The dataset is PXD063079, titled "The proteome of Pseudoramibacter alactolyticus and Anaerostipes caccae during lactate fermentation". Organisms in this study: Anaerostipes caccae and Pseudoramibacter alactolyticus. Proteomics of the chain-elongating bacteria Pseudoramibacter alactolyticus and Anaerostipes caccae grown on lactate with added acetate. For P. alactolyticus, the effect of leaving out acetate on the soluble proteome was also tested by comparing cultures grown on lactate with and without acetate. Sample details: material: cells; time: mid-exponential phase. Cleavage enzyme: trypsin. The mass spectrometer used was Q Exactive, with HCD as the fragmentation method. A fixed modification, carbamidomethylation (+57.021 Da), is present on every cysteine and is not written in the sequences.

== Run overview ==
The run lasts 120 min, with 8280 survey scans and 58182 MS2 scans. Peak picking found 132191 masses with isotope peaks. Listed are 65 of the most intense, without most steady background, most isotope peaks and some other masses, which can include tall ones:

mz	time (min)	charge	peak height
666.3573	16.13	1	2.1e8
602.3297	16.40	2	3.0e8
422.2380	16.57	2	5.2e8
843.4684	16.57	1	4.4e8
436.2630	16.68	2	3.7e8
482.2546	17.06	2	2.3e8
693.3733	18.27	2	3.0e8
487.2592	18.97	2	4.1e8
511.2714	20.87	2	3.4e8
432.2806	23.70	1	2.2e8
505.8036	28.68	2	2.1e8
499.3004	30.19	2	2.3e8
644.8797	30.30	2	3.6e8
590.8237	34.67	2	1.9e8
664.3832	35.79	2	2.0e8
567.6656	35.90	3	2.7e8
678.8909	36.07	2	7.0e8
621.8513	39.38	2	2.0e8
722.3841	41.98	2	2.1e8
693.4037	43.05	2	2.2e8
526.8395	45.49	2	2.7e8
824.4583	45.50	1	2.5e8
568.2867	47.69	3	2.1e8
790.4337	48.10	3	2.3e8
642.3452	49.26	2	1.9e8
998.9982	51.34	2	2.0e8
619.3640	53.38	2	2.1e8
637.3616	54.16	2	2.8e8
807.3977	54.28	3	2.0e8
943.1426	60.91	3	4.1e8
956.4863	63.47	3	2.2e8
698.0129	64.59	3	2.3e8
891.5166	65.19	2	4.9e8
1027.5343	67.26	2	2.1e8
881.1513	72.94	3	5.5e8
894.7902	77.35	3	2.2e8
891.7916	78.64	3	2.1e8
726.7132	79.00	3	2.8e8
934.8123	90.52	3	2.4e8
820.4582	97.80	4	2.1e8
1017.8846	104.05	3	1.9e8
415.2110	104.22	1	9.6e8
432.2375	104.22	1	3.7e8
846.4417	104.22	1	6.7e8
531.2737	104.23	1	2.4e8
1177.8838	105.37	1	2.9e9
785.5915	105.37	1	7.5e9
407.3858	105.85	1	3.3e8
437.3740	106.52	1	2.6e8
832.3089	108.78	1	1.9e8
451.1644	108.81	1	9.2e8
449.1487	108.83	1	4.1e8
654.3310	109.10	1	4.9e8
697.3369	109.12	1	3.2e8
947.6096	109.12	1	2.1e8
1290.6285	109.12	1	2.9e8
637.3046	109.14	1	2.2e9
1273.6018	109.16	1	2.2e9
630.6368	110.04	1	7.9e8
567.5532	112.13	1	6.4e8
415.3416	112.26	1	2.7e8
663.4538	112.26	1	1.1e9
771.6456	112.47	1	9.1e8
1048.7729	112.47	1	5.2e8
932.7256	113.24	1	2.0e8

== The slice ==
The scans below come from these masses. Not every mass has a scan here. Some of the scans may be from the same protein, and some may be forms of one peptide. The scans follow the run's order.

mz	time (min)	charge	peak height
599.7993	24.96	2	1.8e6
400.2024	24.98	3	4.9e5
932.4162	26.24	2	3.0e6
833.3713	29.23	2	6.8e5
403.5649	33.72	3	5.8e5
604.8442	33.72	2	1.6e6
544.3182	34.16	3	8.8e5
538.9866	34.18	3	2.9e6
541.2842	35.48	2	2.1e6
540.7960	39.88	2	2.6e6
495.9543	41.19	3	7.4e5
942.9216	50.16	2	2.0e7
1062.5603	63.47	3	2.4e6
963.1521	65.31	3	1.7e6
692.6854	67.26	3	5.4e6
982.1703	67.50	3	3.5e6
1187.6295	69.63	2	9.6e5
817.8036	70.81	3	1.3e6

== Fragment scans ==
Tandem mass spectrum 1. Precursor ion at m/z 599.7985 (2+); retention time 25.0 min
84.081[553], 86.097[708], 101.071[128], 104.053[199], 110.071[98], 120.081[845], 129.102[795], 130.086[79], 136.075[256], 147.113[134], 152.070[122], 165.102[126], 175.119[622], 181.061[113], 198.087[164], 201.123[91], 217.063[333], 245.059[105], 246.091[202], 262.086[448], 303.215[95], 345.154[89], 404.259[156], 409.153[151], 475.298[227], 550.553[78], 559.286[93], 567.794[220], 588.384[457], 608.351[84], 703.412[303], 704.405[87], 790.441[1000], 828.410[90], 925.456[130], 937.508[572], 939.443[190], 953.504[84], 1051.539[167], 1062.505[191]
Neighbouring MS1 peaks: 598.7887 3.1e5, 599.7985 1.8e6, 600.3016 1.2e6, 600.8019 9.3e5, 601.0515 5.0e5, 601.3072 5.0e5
Putative IDs:
- M(ox)NFSDLATKR 99%
Source protein: Nitroreductase family protein (HMP0721_2220, E6MJN5)
Marked peaks:
84.081[553] "imm. K-NH3", 86.097[708] "imm. L/I", 101.071[128] "unassigned", 104.053[199] "imm. M", 110.071[98] "unassigned", 120.081[845] "imm. F", 129.102[795] "unassigned", 130.086[79] "unassigned", 136.075[256] "unassigned", 147.113[134] "unassigned", 152.070[122] "unassigned", 165.102[126] "unassigned", 175.119[622] "y1", 181.061[113] "unassigned", 198.087[164] "b2-CH4SO", 201.123[91] "unassigned", 217.063[333] "unassigned", 245.059[105] "b2-NH3", 246.091[202] "unassigned", 262.086[448] "b2", 303.215[95] "y2", 345.154[89] "b3-CH4SO", 404.259[156] "y3", 409.153[151] "b3", 475.298[227] "y4", 550.553[78] "unassigned", 559.286[93] "unassigned", 567.794[220] "prec-CH4SO 2+", 588.384[457] "y5", 608.351[84] "unassigned", 703.412[303] "y6", 704.405[87] "unassigned", 790.441[1000] "y7", 828.410[90] "unassigned", 925.456[130] "unassigned", 937.508[572] "y8", 939.443[190] "unassigned", 953.504[84] "unassigned", 1051.539[167] "y9", 1062.505[191] "unassigned"

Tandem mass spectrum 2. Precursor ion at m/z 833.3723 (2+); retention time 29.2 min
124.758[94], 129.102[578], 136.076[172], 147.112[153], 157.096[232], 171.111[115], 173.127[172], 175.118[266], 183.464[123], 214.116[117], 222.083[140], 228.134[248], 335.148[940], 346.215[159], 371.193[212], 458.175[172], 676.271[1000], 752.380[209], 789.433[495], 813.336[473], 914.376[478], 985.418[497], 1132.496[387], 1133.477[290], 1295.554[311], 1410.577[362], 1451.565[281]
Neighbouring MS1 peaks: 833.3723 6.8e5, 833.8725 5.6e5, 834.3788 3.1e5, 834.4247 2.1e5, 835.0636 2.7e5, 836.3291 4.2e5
Putative IDs:
- GVVDYFATHPEDCR 99%
Source protein: Sulfite reductase, subunit B (asrB, E6MDR4)
Marked peaks:
124.758[94] "unassigned", 129.102[578] "a2", 136.076[172] "imm. Y", 147.112[153] "unassigned", 157.096[232] "b2", 171.111[115] "unassigned", 173.127[172] "unassigned", 175.118[266] "y1", 183.464[123] "unassigned", 214.116[117] "unassigned", 222.083[140] "unassigned", 228.134[248] "unassigned", 335.148[940] "y2", 346.215[159] "unassigned", 371.193[212] "b4", 458.175[172] "unassigned", 676.271[1000] "y5", 752.380[209] "unassigned", 789.433[495] "unassigned", 813.336[473] "y6", 914.376[478] "y7", 985.418[497] "y8", 1132.496[387] "y9", 1133.477[290] "unassigned", 1295.554[311] "y10", 1410.577[362] "y11", 1451.565[281] "unassigned"

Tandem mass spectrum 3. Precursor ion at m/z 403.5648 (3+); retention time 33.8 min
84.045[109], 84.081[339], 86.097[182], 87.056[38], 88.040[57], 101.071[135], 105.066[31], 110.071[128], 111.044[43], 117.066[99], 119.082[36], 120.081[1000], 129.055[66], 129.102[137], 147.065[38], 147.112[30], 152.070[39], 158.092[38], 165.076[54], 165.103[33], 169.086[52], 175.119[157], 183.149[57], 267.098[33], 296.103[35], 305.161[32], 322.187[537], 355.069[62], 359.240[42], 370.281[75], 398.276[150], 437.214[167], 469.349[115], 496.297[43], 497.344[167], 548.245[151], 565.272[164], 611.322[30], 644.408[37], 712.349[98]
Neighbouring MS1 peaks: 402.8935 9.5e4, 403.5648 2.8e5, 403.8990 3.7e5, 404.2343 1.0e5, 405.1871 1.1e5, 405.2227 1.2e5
Putative IDs:
- KLGVVFQDFR 99%
Source protein: Cell division ATP-binding protein FtsE (ftsE, E6MFN2)
Marked peaks:
84.045[109] "imm. Q-NH3", 84.081[339] "imm. K-NH3", 86.097[182] "imm. L/I", 87.056[38] "unassigned", 88.040[57] "imm. D", 101.071[135] "imm. Q", 105.066[31] "unassigned", 110.071[128] "unassigned", 111.044[43] "unassigned", 117.066[99] "unassigned", 119.082[36] "unassigned", 120.081[1000] "imm. F", 129.055[66] "unassigned", 129.102[137] "unassigned", 147.065[38] "unassigned", 147.112[30] "unassigned", 152.070[39] "unassigned", 158.092[38] "y1-NH3", 165.076[54] "unassigned", 165.103[33] "unassigned", 169.086[52] "unassigned", 175.119[157] "y1", 183.149[57] "unassigned", 267.098[33] "unassigned", 296.103[35] "unassigned", 305.161[32] "y2-NH3", 322.187[537] "y2", 355.069[62] "unassigned", 359.240[42] "unassigned", 370.281[75] "a4", 398.276[150] "b4", 437.214[167] "y3", 469.349[115] "a5", 496.297[43] "unassigned", 497.344[167] "b5", 548.245[151] "y4-NH3", 565.272[164] "y4", 611.322[30] "unassigned", 644.408[37] "b6", 712.349[98] "unassigned"

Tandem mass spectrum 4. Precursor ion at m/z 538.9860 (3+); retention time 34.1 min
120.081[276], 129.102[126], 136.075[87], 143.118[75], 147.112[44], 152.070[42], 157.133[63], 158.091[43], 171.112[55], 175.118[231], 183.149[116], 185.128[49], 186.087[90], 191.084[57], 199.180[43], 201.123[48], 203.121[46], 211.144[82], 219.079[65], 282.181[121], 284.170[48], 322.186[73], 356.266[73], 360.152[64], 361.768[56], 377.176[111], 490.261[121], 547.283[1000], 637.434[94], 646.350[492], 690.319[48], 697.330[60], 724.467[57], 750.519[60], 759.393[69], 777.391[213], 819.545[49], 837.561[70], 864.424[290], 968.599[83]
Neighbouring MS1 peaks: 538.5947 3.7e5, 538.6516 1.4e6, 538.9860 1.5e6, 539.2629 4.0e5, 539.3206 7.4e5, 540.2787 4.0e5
Putative IDs:
- KKVPLALSMVGLSDR with an M+1 precursor 99%
Source protein: Cell division ATP-binding protein FtsE (ftsE, E6MFN2)
Marked peaks:
120.081[276] "unassigned", 129.102[126] "b2 2+", 136.075[87] "unassigned", 143.118[75] "internal GL-CO", 147.112[44] "unassigned", 152.070[42] "unassigned", 157.133[63] "internal LA-CO", 158.091[43] "y1-NH3", 171.112[55] "internal GL", 175.118[231] "y1", 183.149[116] "internal PL-CO", 185.128[49] "internal LA", 186.087[90] "unassigned", 191.084[57] "internal SM-CO", 199.180[43] "unassigned", 201.123[48] "internal LS", 203.121[46] "unassigned", 211.144[82] "internal PL", 219.079[65] "internal SM", 282.181[121] "internal PLA", 284.170[48] "unassigned", 322.186[73] "unassigned", 356.266[73] "b3", 360.152[64] "y3-NH3", 361.768[56] "unassigned", 377.176[111] "y3", 490.261[121] "y4", 547.283[1000] "y5", 637.434[94] "b6", 646.350[492] "y6", 690.319[48] "unassigned", 697.330[60] "unassigned", 724.467[57] "unassigned", 750.519[60] "b7", 759.393[69] "unassigned", 777.391[213] "y7", 819.545[49] "b8-H2O", 837.561[70] "b8", 864.424[290] "y8", 968.599[83] "b9"

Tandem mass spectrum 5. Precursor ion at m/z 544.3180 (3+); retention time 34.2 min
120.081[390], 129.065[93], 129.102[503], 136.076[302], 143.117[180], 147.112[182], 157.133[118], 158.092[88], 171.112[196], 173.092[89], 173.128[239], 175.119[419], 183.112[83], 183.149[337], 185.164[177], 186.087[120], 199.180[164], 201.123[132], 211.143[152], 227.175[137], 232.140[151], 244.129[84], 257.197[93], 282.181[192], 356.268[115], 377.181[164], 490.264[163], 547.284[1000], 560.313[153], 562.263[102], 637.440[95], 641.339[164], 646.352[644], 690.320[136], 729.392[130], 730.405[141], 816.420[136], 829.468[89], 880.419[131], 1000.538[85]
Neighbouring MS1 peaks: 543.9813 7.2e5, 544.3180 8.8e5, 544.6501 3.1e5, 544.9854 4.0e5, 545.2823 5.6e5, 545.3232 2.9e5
Putative IDs:
- KKVPLALSM(ox)VGLSDR with an M+1 precursor 99%
Source protein: Cell division ATP-binding protein FtsE (ftsE, E6MFN2)
Marked peaks:
120.081[390] "unassigned", 129.065[93] "unassigned", 129.102[503] "b2 2+", 136.076[302] "unassigned", 143.117[180] "internal GL-CO", 147.112[182] "unassigned", 157.133[118] "unassigned", 158.092[88] "y1-NH3", 171.112[196] "internal GL", 173.092[89] "unassigned", 173.128[239] "internal LS-CO", 175.119[419] "y1", 183.112[83] "internal LS-H2O", 183.149[337] "internal PL-CO", 185.164[177] "unassigned", 186.087[120] "unassigned", 199.180[164] "unassigned", 201.123[132] "internal LS", 211.143[152] "internal PL", 227.175[137] "unassigned", 232.140[151] "unassigned", 244.129[84] "unassigned", 257.197[93] "b2", 282.181[192] "internal PLA", 356.268[115] "b3", 377.181[164] "y3", 490.264[163] "y4", 547.284[1000] "y5", 560.313[153] "unassigned", 562.263[102] "unassigned", 637.440[95] "b6", 641.339[164] "unassigned", 646.352[644] "y6", 690.320[136] "unassigned", 729.392[130] "y7-CH4SO", 730.405[141] "unassigned", 816.420[136] "y8-CH4SO", 829.468[89] "unassigned", 880.419[131] "y8", 1000.538[85] "y10-CH4SO"

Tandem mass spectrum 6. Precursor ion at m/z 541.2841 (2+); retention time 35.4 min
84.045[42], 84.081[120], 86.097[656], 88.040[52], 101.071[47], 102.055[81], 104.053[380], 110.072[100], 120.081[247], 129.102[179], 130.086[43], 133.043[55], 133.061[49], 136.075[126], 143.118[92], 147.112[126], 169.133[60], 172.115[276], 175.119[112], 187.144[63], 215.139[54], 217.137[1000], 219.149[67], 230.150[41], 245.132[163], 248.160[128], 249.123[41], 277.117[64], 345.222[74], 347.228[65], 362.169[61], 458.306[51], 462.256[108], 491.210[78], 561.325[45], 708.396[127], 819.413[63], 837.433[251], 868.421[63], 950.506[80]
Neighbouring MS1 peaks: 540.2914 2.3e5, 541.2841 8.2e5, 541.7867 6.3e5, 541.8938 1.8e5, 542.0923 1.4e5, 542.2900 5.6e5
Putative IDs:
- MIEFVDVTK 99%
Source protein: Cell division ATP-binding protein FtsE (ftsE, E6MFN2)
Marked peaks:
84.045[42] "imm. E-H2O", 84.081[120] "imm. K-NH3", 86.097[656] "imm. L/I", 88.040[52] "imm. D", 101.071[47] "unassigned", 102.055[81] "imm. E", 104.053[380] "imm. M", 110.072[100] "unassigned", 120.081[247] "imm. F", 129.102[179] "y1-H2O", 130.086[43] "y1-NH3", 133.043[55] "unassigned", 133.061[49] "unassigned", 136.075[126] "unassigned", 143.118[92] "unassigned", 147.112[126] "y1", 169.133[60] "unassigned", 172.115[276] "unassigned", 175.119[112] "unassigned", 187.144[63] "unassigned", 215.139[54] "unassigned", 217.137[1000] "a2", 219.149[67] "unassigned", 230.150[41] "y2-H2O", 245.132[163] "b2", 248.160[128] "y2", 249.123[41] "internal EF-CO", 277.117[64] "internal EF", 345.222[74] "unassigned", 347.228[65] "y3", 362.169[61] "internal FVD", 458.306[51] "unassigned", 462.256[108] "y4", 491.210[78] "internal EFVD", 561.325[45] "y5", 708.396[127] "y6", 819.413[63] "unassigned", 837.433[251] "y7", 868.421[63] "unassigned", 950.506[80] "unassigned"

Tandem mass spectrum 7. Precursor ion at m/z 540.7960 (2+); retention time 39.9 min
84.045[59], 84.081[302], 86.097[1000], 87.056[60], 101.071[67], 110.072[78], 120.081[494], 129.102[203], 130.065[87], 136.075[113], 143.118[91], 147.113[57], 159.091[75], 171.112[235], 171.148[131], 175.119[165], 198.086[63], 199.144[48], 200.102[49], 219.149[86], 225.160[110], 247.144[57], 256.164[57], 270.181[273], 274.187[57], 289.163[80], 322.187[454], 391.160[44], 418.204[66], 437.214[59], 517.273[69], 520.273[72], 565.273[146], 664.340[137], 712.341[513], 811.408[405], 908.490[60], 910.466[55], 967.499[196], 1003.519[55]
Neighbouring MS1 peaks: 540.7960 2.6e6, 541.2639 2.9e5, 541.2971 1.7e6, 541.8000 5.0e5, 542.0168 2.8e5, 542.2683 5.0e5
Against scan 3, this peptide measures about 128.10 Da lighter. The peaks in common include scan 3's y1, y2, y3 and y4. Shifted by that mass: scan 3's b4 to 270.181 (b3 here).
Putative IDs:
- LGVVFQDFR 95%
Source protein: Cell division ATP-binding protein FtsE (ftsE, E6MFN2)
Marked peaks:
84.045[59] "imm. Q-NH3", 84.081[302] "unassigned", 86.097[1000] "imm. L/I", 87.056[60] "unassigned", 101.071[67] "imm. Q", 110.072[78] "unassigned", 120.081[494] "imm. F", 129.102[203] "unassigned", 130.065[87] "unassigned", 136.075[113] "unassigned", 143.118[91] "a2", 147.113[57] "unassigned", 159.091[75] "unassigned", 171.112[235] "b2", 171.148[131] "internal VV-CO", 175.119[165] "y1", 198.086[63] "unassigned", 199.144[48] "internal VV", 200.102[49] "unassigned", 219.149[86] "internal VF-CO", 225.160[110] "unassigned", 247.144[57] "internal VF", 256.164[57] "internal GVV", 270.181[273] "b3", 274.187[57] "unassigned", 289.163[80] "unassigned", 322.187[454] "y2", 391.160[44] "internal FQD", 418.204[66] "unassigned", 437.214[59] "y3", 517.273[69] "unassigned", 520.273[72] "unassigned", 565.273[146] "y4", 664.340[137] "unassigned", 712.341[513] "y5", 811.408[405] "y6", 908.490[60] "unassigned", 910.466[55] "unassigned", 967.499[196] "y8", 1003.519[55] "unassigned"

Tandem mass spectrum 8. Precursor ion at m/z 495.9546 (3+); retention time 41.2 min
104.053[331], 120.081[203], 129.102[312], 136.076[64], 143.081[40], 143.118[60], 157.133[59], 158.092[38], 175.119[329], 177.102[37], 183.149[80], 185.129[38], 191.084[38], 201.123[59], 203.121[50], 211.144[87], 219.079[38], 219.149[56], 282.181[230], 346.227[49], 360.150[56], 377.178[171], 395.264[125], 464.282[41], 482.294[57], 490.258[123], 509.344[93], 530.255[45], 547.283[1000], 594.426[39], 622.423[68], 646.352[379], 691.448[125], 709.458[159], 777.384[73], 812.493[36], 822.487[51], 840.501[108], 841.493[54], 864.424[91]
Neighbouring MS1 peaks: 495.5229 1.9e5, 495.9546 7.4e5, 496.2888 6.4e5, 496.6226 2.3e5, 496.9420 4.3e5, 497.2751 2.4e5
Putative IDs:
- KVPLALSMVGLSDR 99%
Source protein: Cell division ATP-binding protein FtsE (ftsE, E6MFN2)
Marked peaks:
104.053[331] "imm. M", 120.081[203] "unassigned", 129.102[312] "unassigned", 136.076[64] "unassigned", 143.081[40] "unassigned", 143.118[60] "unassigned", 157.133[59] "internal LA-CO", 158.092[38] "y1-NH3", 175.119[329] "y1", 177.102[37] "unassigned", 183.149[80] "unassigned", 185.129[38] "internal LA", 191.084[38] "internal SM-CO", 201.123[59] "internal LS", 203.121[50] "unassigned", 211.144[87] "b2-NH3", 219.079[38] "internal SM", 219.149[56] "unassigned", 282.181[230] "internal PLA", 346.227[49] "b7-H2O 2+", 360.150[56] "y3-NH3", 377.178[171] "y3", 395.264[125] "internal PLAL", 464.282[41] "unassigned", 482.294[57] "internal PLALS", 490.258[123] "y4", 509.344[93] "b5", 530.255[45] "y5-NH3", 547.283[1000] "y5", 594.426[39] "unassigned", 622.423[68] "b6", 646.352[379] "y6", 691.448[125] "b7-H2O", 709.458[159] "b7", 777.384[73] "unassigned", 812.493[36] "unassigned", 822.487[51] "b8-H2O", 840.501[108] "b8", 841.493[54] "unassigned", 864.424[91] "y8"

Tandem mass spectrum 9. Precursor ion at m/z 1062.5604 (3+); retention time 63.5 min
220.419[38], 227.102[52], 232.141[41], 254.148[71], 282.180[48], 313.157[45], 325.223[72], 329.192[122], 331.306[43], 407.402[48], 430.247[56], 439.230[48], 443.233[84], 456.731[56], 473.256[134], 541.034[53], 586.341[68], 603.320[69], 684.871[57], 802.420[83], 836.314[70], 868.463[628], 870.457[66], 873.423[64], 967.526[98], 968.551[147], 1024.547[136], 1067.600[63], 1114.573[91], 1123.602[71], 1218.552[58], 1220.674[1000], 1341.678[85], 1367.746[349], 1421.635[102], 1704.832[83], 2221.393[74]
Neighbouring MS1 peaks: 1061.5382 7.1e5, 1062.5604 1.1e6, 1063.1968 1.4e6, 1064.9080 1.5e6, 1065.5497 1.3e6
Putative IDs:
- LKALCPEMADYELVAIFPVGVPAAGAAPASR with an M+1 precursor 90%
Source protein: Nitroreductase family protein (HMP0721_2220, E6MJN5)
Marked peaks:
220.419[38] "unassigned", 227.102[52] "internal PE", 232.141[41] "unassigned", 254.148[71] "internal PVG", 282.180[48] "unassigned", 313.157[45] "unassigned", 325.223[72] "unassigned", 329.192[122] "unassigned", 331.306[43] "unassigned", 407.402[48] "unassigned", 430.247[56] "y4", 439.230[48] "internal PAAGAA", 443.233[84] "unassigned", 456.731[56] "unassigned", 473.256[134] "internal KALC", 541.034[53] "unassigned", 586.341[68] "b5", 603.320[69] "unassigned", 684.871[57] "unassigned", 802.420[83] "unassigned", 836.314[70] "unassigned", 868.463[628] "y10", 870.457[66] "unassigned", 873.423[64] "unassigned", 967.526[98] "y11", 968.551[147] "unassigned", 1024.547[136] "y12", 1067.600[63] "unassigned", 1114.573[91] "unassigned", 1123.602[71] "y13", 1218.552[58] "unassigned", 1220.674[1000] "y14", 1341.678[85] "unassigned", 1367.746[349] "y15", 1421.635[102] "b12", 1704.832[83] "b15", 2221.393[74] "unassigned"

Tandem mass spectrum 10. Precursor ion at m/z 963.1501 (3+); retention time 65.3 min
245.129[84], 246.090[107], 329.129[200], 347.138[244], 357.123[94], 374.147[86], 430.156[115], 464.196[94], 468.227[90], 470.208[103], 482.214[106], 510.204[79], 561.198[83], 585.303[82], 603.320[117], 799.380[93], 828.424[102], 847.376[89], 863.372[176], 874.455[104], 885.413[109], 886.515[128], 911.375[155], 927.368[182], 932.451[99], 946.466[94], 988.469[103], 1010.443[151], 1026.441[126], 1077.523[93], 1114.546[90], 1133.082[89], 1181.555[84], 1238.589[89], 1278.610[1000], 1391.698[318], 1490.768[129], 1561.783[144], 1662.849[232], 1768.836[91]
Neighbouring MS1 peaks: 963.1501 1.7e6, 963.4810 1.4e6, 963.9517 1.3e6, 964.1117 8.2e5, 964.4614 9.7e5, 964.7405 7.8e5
Putative IDs:
- MNTYIPFASTVTAVIPHTDIEYTFR 90%
Source protein: Sulfite reductase, subunit B (asrB, E6MDR4)
Marked peaks:
245.129[84] "internal PF", 246.090[107] "b2", 329.129[200] "b3-H2O", 347.138[244] "b3", 357.123[94] "unassigned", 374.147[86] "unassigned", 430.156[115] "unassigned", 464.196[94] "unassigned", 468.227[90] "unassigned", 470.208[103] "unassigned", 482.214[106] "unassigned", 510.204[79] "b4", 561.198[83] "unassigned", 585.303[82] "unassigned", 603.320[117] "unassigned", 799.380[93] "unassigned", 828.424[102] "y6", 847.376[89] "unassigned", 863.372[176] "unassigned", 874.455[104] "unassigned", 885.413[109] "unassigned", 886.515[128] "unassigned", 911.375[155] "unassigned", 927.368[182] "unassigned", 932.451[99] "unassigned", 946.466[94] "unassigned", 988.469[103] "unassigned", 1010.443[151] "unassigned", 1026.441[126] "unassigned", 1077.523[93] "unassigned", 1114.546[90] "unassigned", 1133.082[89] "y20 2+", 1181.555[84] "y9", 1238.589[89] "unassigned", 1278.610[1000] "y10", 1391.698[318] "y11", 1490.768[129] "y12", 1561.783[144] "y13", 1662.849[232] "y14", 1768.836[91] "unassigned"

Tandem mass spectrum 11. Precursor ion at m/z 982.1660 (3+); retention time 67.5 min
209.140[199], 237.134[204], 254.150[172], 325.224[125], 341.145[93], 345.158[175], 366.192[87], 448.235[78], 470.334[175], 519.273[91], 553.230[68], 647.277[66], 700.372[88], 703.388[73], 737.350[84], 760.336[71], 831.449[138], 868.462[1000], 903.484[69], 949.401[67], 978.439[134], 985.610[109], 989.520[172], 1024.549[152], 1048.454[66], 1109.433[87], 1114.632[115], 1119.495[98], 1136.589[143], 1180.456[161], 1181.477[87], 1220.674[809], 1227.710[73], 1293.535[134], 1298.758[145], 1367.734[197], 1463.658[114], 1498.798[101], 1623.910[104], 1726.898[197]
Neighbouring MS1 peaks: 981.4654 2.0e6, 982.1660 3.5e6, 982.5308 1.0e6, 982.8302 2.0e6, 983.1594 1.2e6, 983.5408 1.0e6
Putative IDs:
- ALCPEMADYELVAIFPVGVPAAGAAPASR with an M+1 precursor 90%
Source protein: Nitroreductase family protein (HMP0721_2220, E6MJN5)
Marked peaks:
209.140[199] "unassigned", 237.134[204] "unassigned", 254.150[172] "internal PVG", 325.224[125] "unassigned", 341.145[93] "unassigned", 345.158[175] "b3", 366.192[87] "unassigned", 448.235[78] "unassigned", 470.334[175] "unassigned", 519.273[91] "unassigned", 553.230[68] "unassigned", 647.277[66] "unassigned", 700.372[88] "y8", 703.388[73] "unassigned", 737.350[84] "unassigned", 760.336[71] "unassigned", 831.449[138] "unassigned", 868.462[1000] "y10", 903.484[69] "unassigned", 949.401[67] "unassigned", 978.439[134] "unassigned", 985.610[109] "unassigned", 989.520[172] "unassigned", 1024.549[152] "y12", 1048.454[66] "unassigned", 1109.433[87] "unassigned", 1114.632[115] "unassigned", 1119.495[98] "unassigned", 1136.589[143] "unassigned", 1180.456[161] "b10", 1181.477[87] "unassigned", 1220.674[809] "y14", 1227.710[73] "unassigned", 1293.535[134] "b11", 1298.758[145] "unassigned", 1367.734[197] "y15", 1463.658[114] "b13", 1498.798[101] "unassigned", 1623.910[104] "unassigned", 1726.898[197] "unassigned"

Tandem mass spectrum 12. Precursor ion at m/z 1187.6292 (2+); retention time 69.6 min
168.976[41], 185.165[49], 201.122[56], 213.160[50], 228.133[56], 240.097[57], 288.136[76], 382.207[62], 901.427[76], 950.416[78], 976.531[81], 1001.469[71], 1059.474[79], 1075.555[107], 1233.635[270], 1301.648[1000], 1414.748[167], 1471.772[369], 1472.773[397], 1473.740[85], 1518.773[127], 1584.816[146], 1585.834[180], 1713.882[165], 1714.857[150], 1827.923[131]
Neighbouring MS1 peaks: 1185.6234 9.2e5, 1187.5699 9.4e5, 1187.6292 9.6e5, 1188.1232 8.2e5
Putative IDs:
- FSAAGLLELGIPETGIWVSQER with an M+1 precursor 90%
Source protein: Sulfite reductase, subunit B (asrB, E6MDR4)
Marked peaks:
168.976[41] "unassigned", 185.165[49] "unassigned", 201.122[56] "unassigned", 213.160[50] "unassigned", 228.133[56] "unassigned", 240.097[57] "unassigned", 288.136[76] "b3-H2O", 382.207[62] "unassigned", 901.427[76] "unassigned", 950.416[78] "unassigned", 976.531[81] "unassigned", 1001.469[71] "unassigned", 1059.474[79] "unassigned", 1075.555[107] "y9", 1233.635[270] "unassigned", 1301.648[1000] "y11", 1414.748[167] "y12", 1471.772[369] "y13", 1472.773[397] "y13 isotope", 1473.740[85] "unassigned", 1518.773[127] "unassigned", 1584.816[146] "y14", 1585.834[180] "unassigned", 1713.882[165] "y15", 1714.857[150] "unassigned", 1827.923[131] "unassigned"

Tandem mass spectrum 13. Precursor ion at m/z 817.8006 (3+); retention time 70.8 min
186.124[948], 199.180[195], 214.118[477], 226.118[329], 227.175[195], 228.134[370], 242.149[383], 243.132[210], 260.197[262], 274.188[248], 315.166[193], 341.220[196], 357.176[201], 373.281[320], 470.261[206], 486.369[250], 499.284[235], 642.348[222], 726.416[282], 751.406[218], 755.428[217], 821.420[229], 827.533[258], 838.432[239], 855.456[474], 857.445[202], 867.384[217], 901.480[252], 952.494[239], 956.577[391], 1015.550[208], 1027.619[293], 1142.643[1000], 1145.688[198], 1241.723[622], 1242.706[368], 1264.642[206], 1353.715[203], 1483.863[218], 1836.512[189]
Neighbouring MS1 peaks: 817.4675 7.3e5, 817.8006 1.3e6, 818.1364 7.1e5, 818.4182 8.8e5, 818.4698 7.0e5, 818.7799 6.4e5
Putative IDs:
- NVTALNLEIIQVDAENNLLLIK with an M+1 precursor 98%
Source protein: Large ribosomal subunit protein uL3 (rplC, E6MHM6)
Marked peaks:
186.124[948] "a2", 199.180[195] "internal II-CO", 214.118[477] "b2", 226.118[329] "unassigned", 227.175[195] "internal II", 228.134[370] "internal LN", 242.149[383] "internal IQ", 243.132[210] "internal LE", 260.197[262] "y2", 274.188[248] "unassigned", 315.166[193] "b3", 341.220[196] "internal LNL", 357.176[201] "internal NLE", 373.281[320] "y3", 470.261[206] "internal LNLE", 486.369[250] "y4", 499.284[235] "b5", 642.348[222] "unassigned", 726.416[282] "b7", 751.406[218] "unassigned", 755.428[217] "unassigned", 821.420[229] "unassigned", 827.533[258] "y7", 838.432[239] "b8-NH3", 855.456[474] "b8", 857.445[202] "unassigned", 867.384[217] "unassigned", 901.480[252] "unassigned", 952.494[239] "unassigned", 956.577[391] "y8", 1015.550[208] "unassigned", 1027.619[293] "y9", 1142.643[1000] "y10", 1145.688[198] "unassigned", 1241.723[622] "unassigned", 1242.706[368] "unassigned", 1264.642[206] "unassigned", 1353.715[203] "unassigned", 1483.863[218] "unassigned", 1836.512[189] "unassigned"

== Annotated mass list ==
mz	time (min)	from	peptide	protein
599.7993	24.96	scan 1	M(ox)NFSDLATKR	Nitroreductase family protein (E6MJN5)
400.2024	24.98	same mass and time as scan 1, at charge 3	M(ox)NFSDLATKR	Nitroreductase family protein (E6MJN5)
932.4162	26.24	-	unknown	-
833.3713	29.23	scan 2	GVVDYFATHPEDCR	asrB
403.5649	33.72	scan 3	KLGVVFQDFR	ftsE
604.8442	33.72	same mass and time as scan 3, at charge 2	KLGVVFQDFR	ftsE
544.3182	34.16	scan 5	KKVPLALSM(ox)VGLSDR with an M+1 precursor	ftsE
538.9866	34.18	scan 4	KKVPLALSMVGLSDR with an M+1 precursor	ftsE
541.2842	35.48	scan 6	MIEFVDVTK	ftsE
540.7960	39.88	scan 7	LGVVFQDFR	ftsE
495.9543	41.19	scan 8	KVPLALSMVGLSDR	ftsE
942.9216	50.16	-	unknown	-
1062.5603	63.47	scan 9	LKALCPEMADYELVAIFPVGVPAAGAAPASR with an M+1 precursor	Nitroreductase family protein (E6MJN5)
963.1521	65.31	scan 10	MNTYIPFASTVTAVIPHTDIEYTFR	asrB
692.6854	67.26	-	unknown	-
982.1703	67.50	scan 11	ALCPEMADYELVAIFPVGVPAAGAAPASR with an M+1 precursor	Nitroreductase family protein (E6MJN5)
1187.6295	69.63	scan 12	FSAAGLLELGIPETGIWVSQER with an M+1 precursor	asrB
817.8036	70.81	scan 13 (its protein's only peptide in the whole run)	NVTALNLEIIQVDAENNLLLIK with an M+1 precursor	rplC (rests on one peptide)

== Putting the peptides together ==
- Scans 1, 9 and 11: 3 peptides of Nitroreductase family protein (HMP0721_2220, E6MJN5). These scans cover residues 6-15 and 130-160 of its 174 residues.
- Scans 2, 10 and 12: 3 peptides of Sulfite reductase, subunit B (asrB, E6MDR4). These scans cover residues 1-25, 117-130 and 205-226 of its 262 residues.
- Scans 3, 4, 5, 6, 7 and 8: 5 peptides of Cell division ATP-binding protein FtsE (ftsE, E6MFN2). These scans cover residues 1-9, 81-90 and 117-131 of its 228 residues.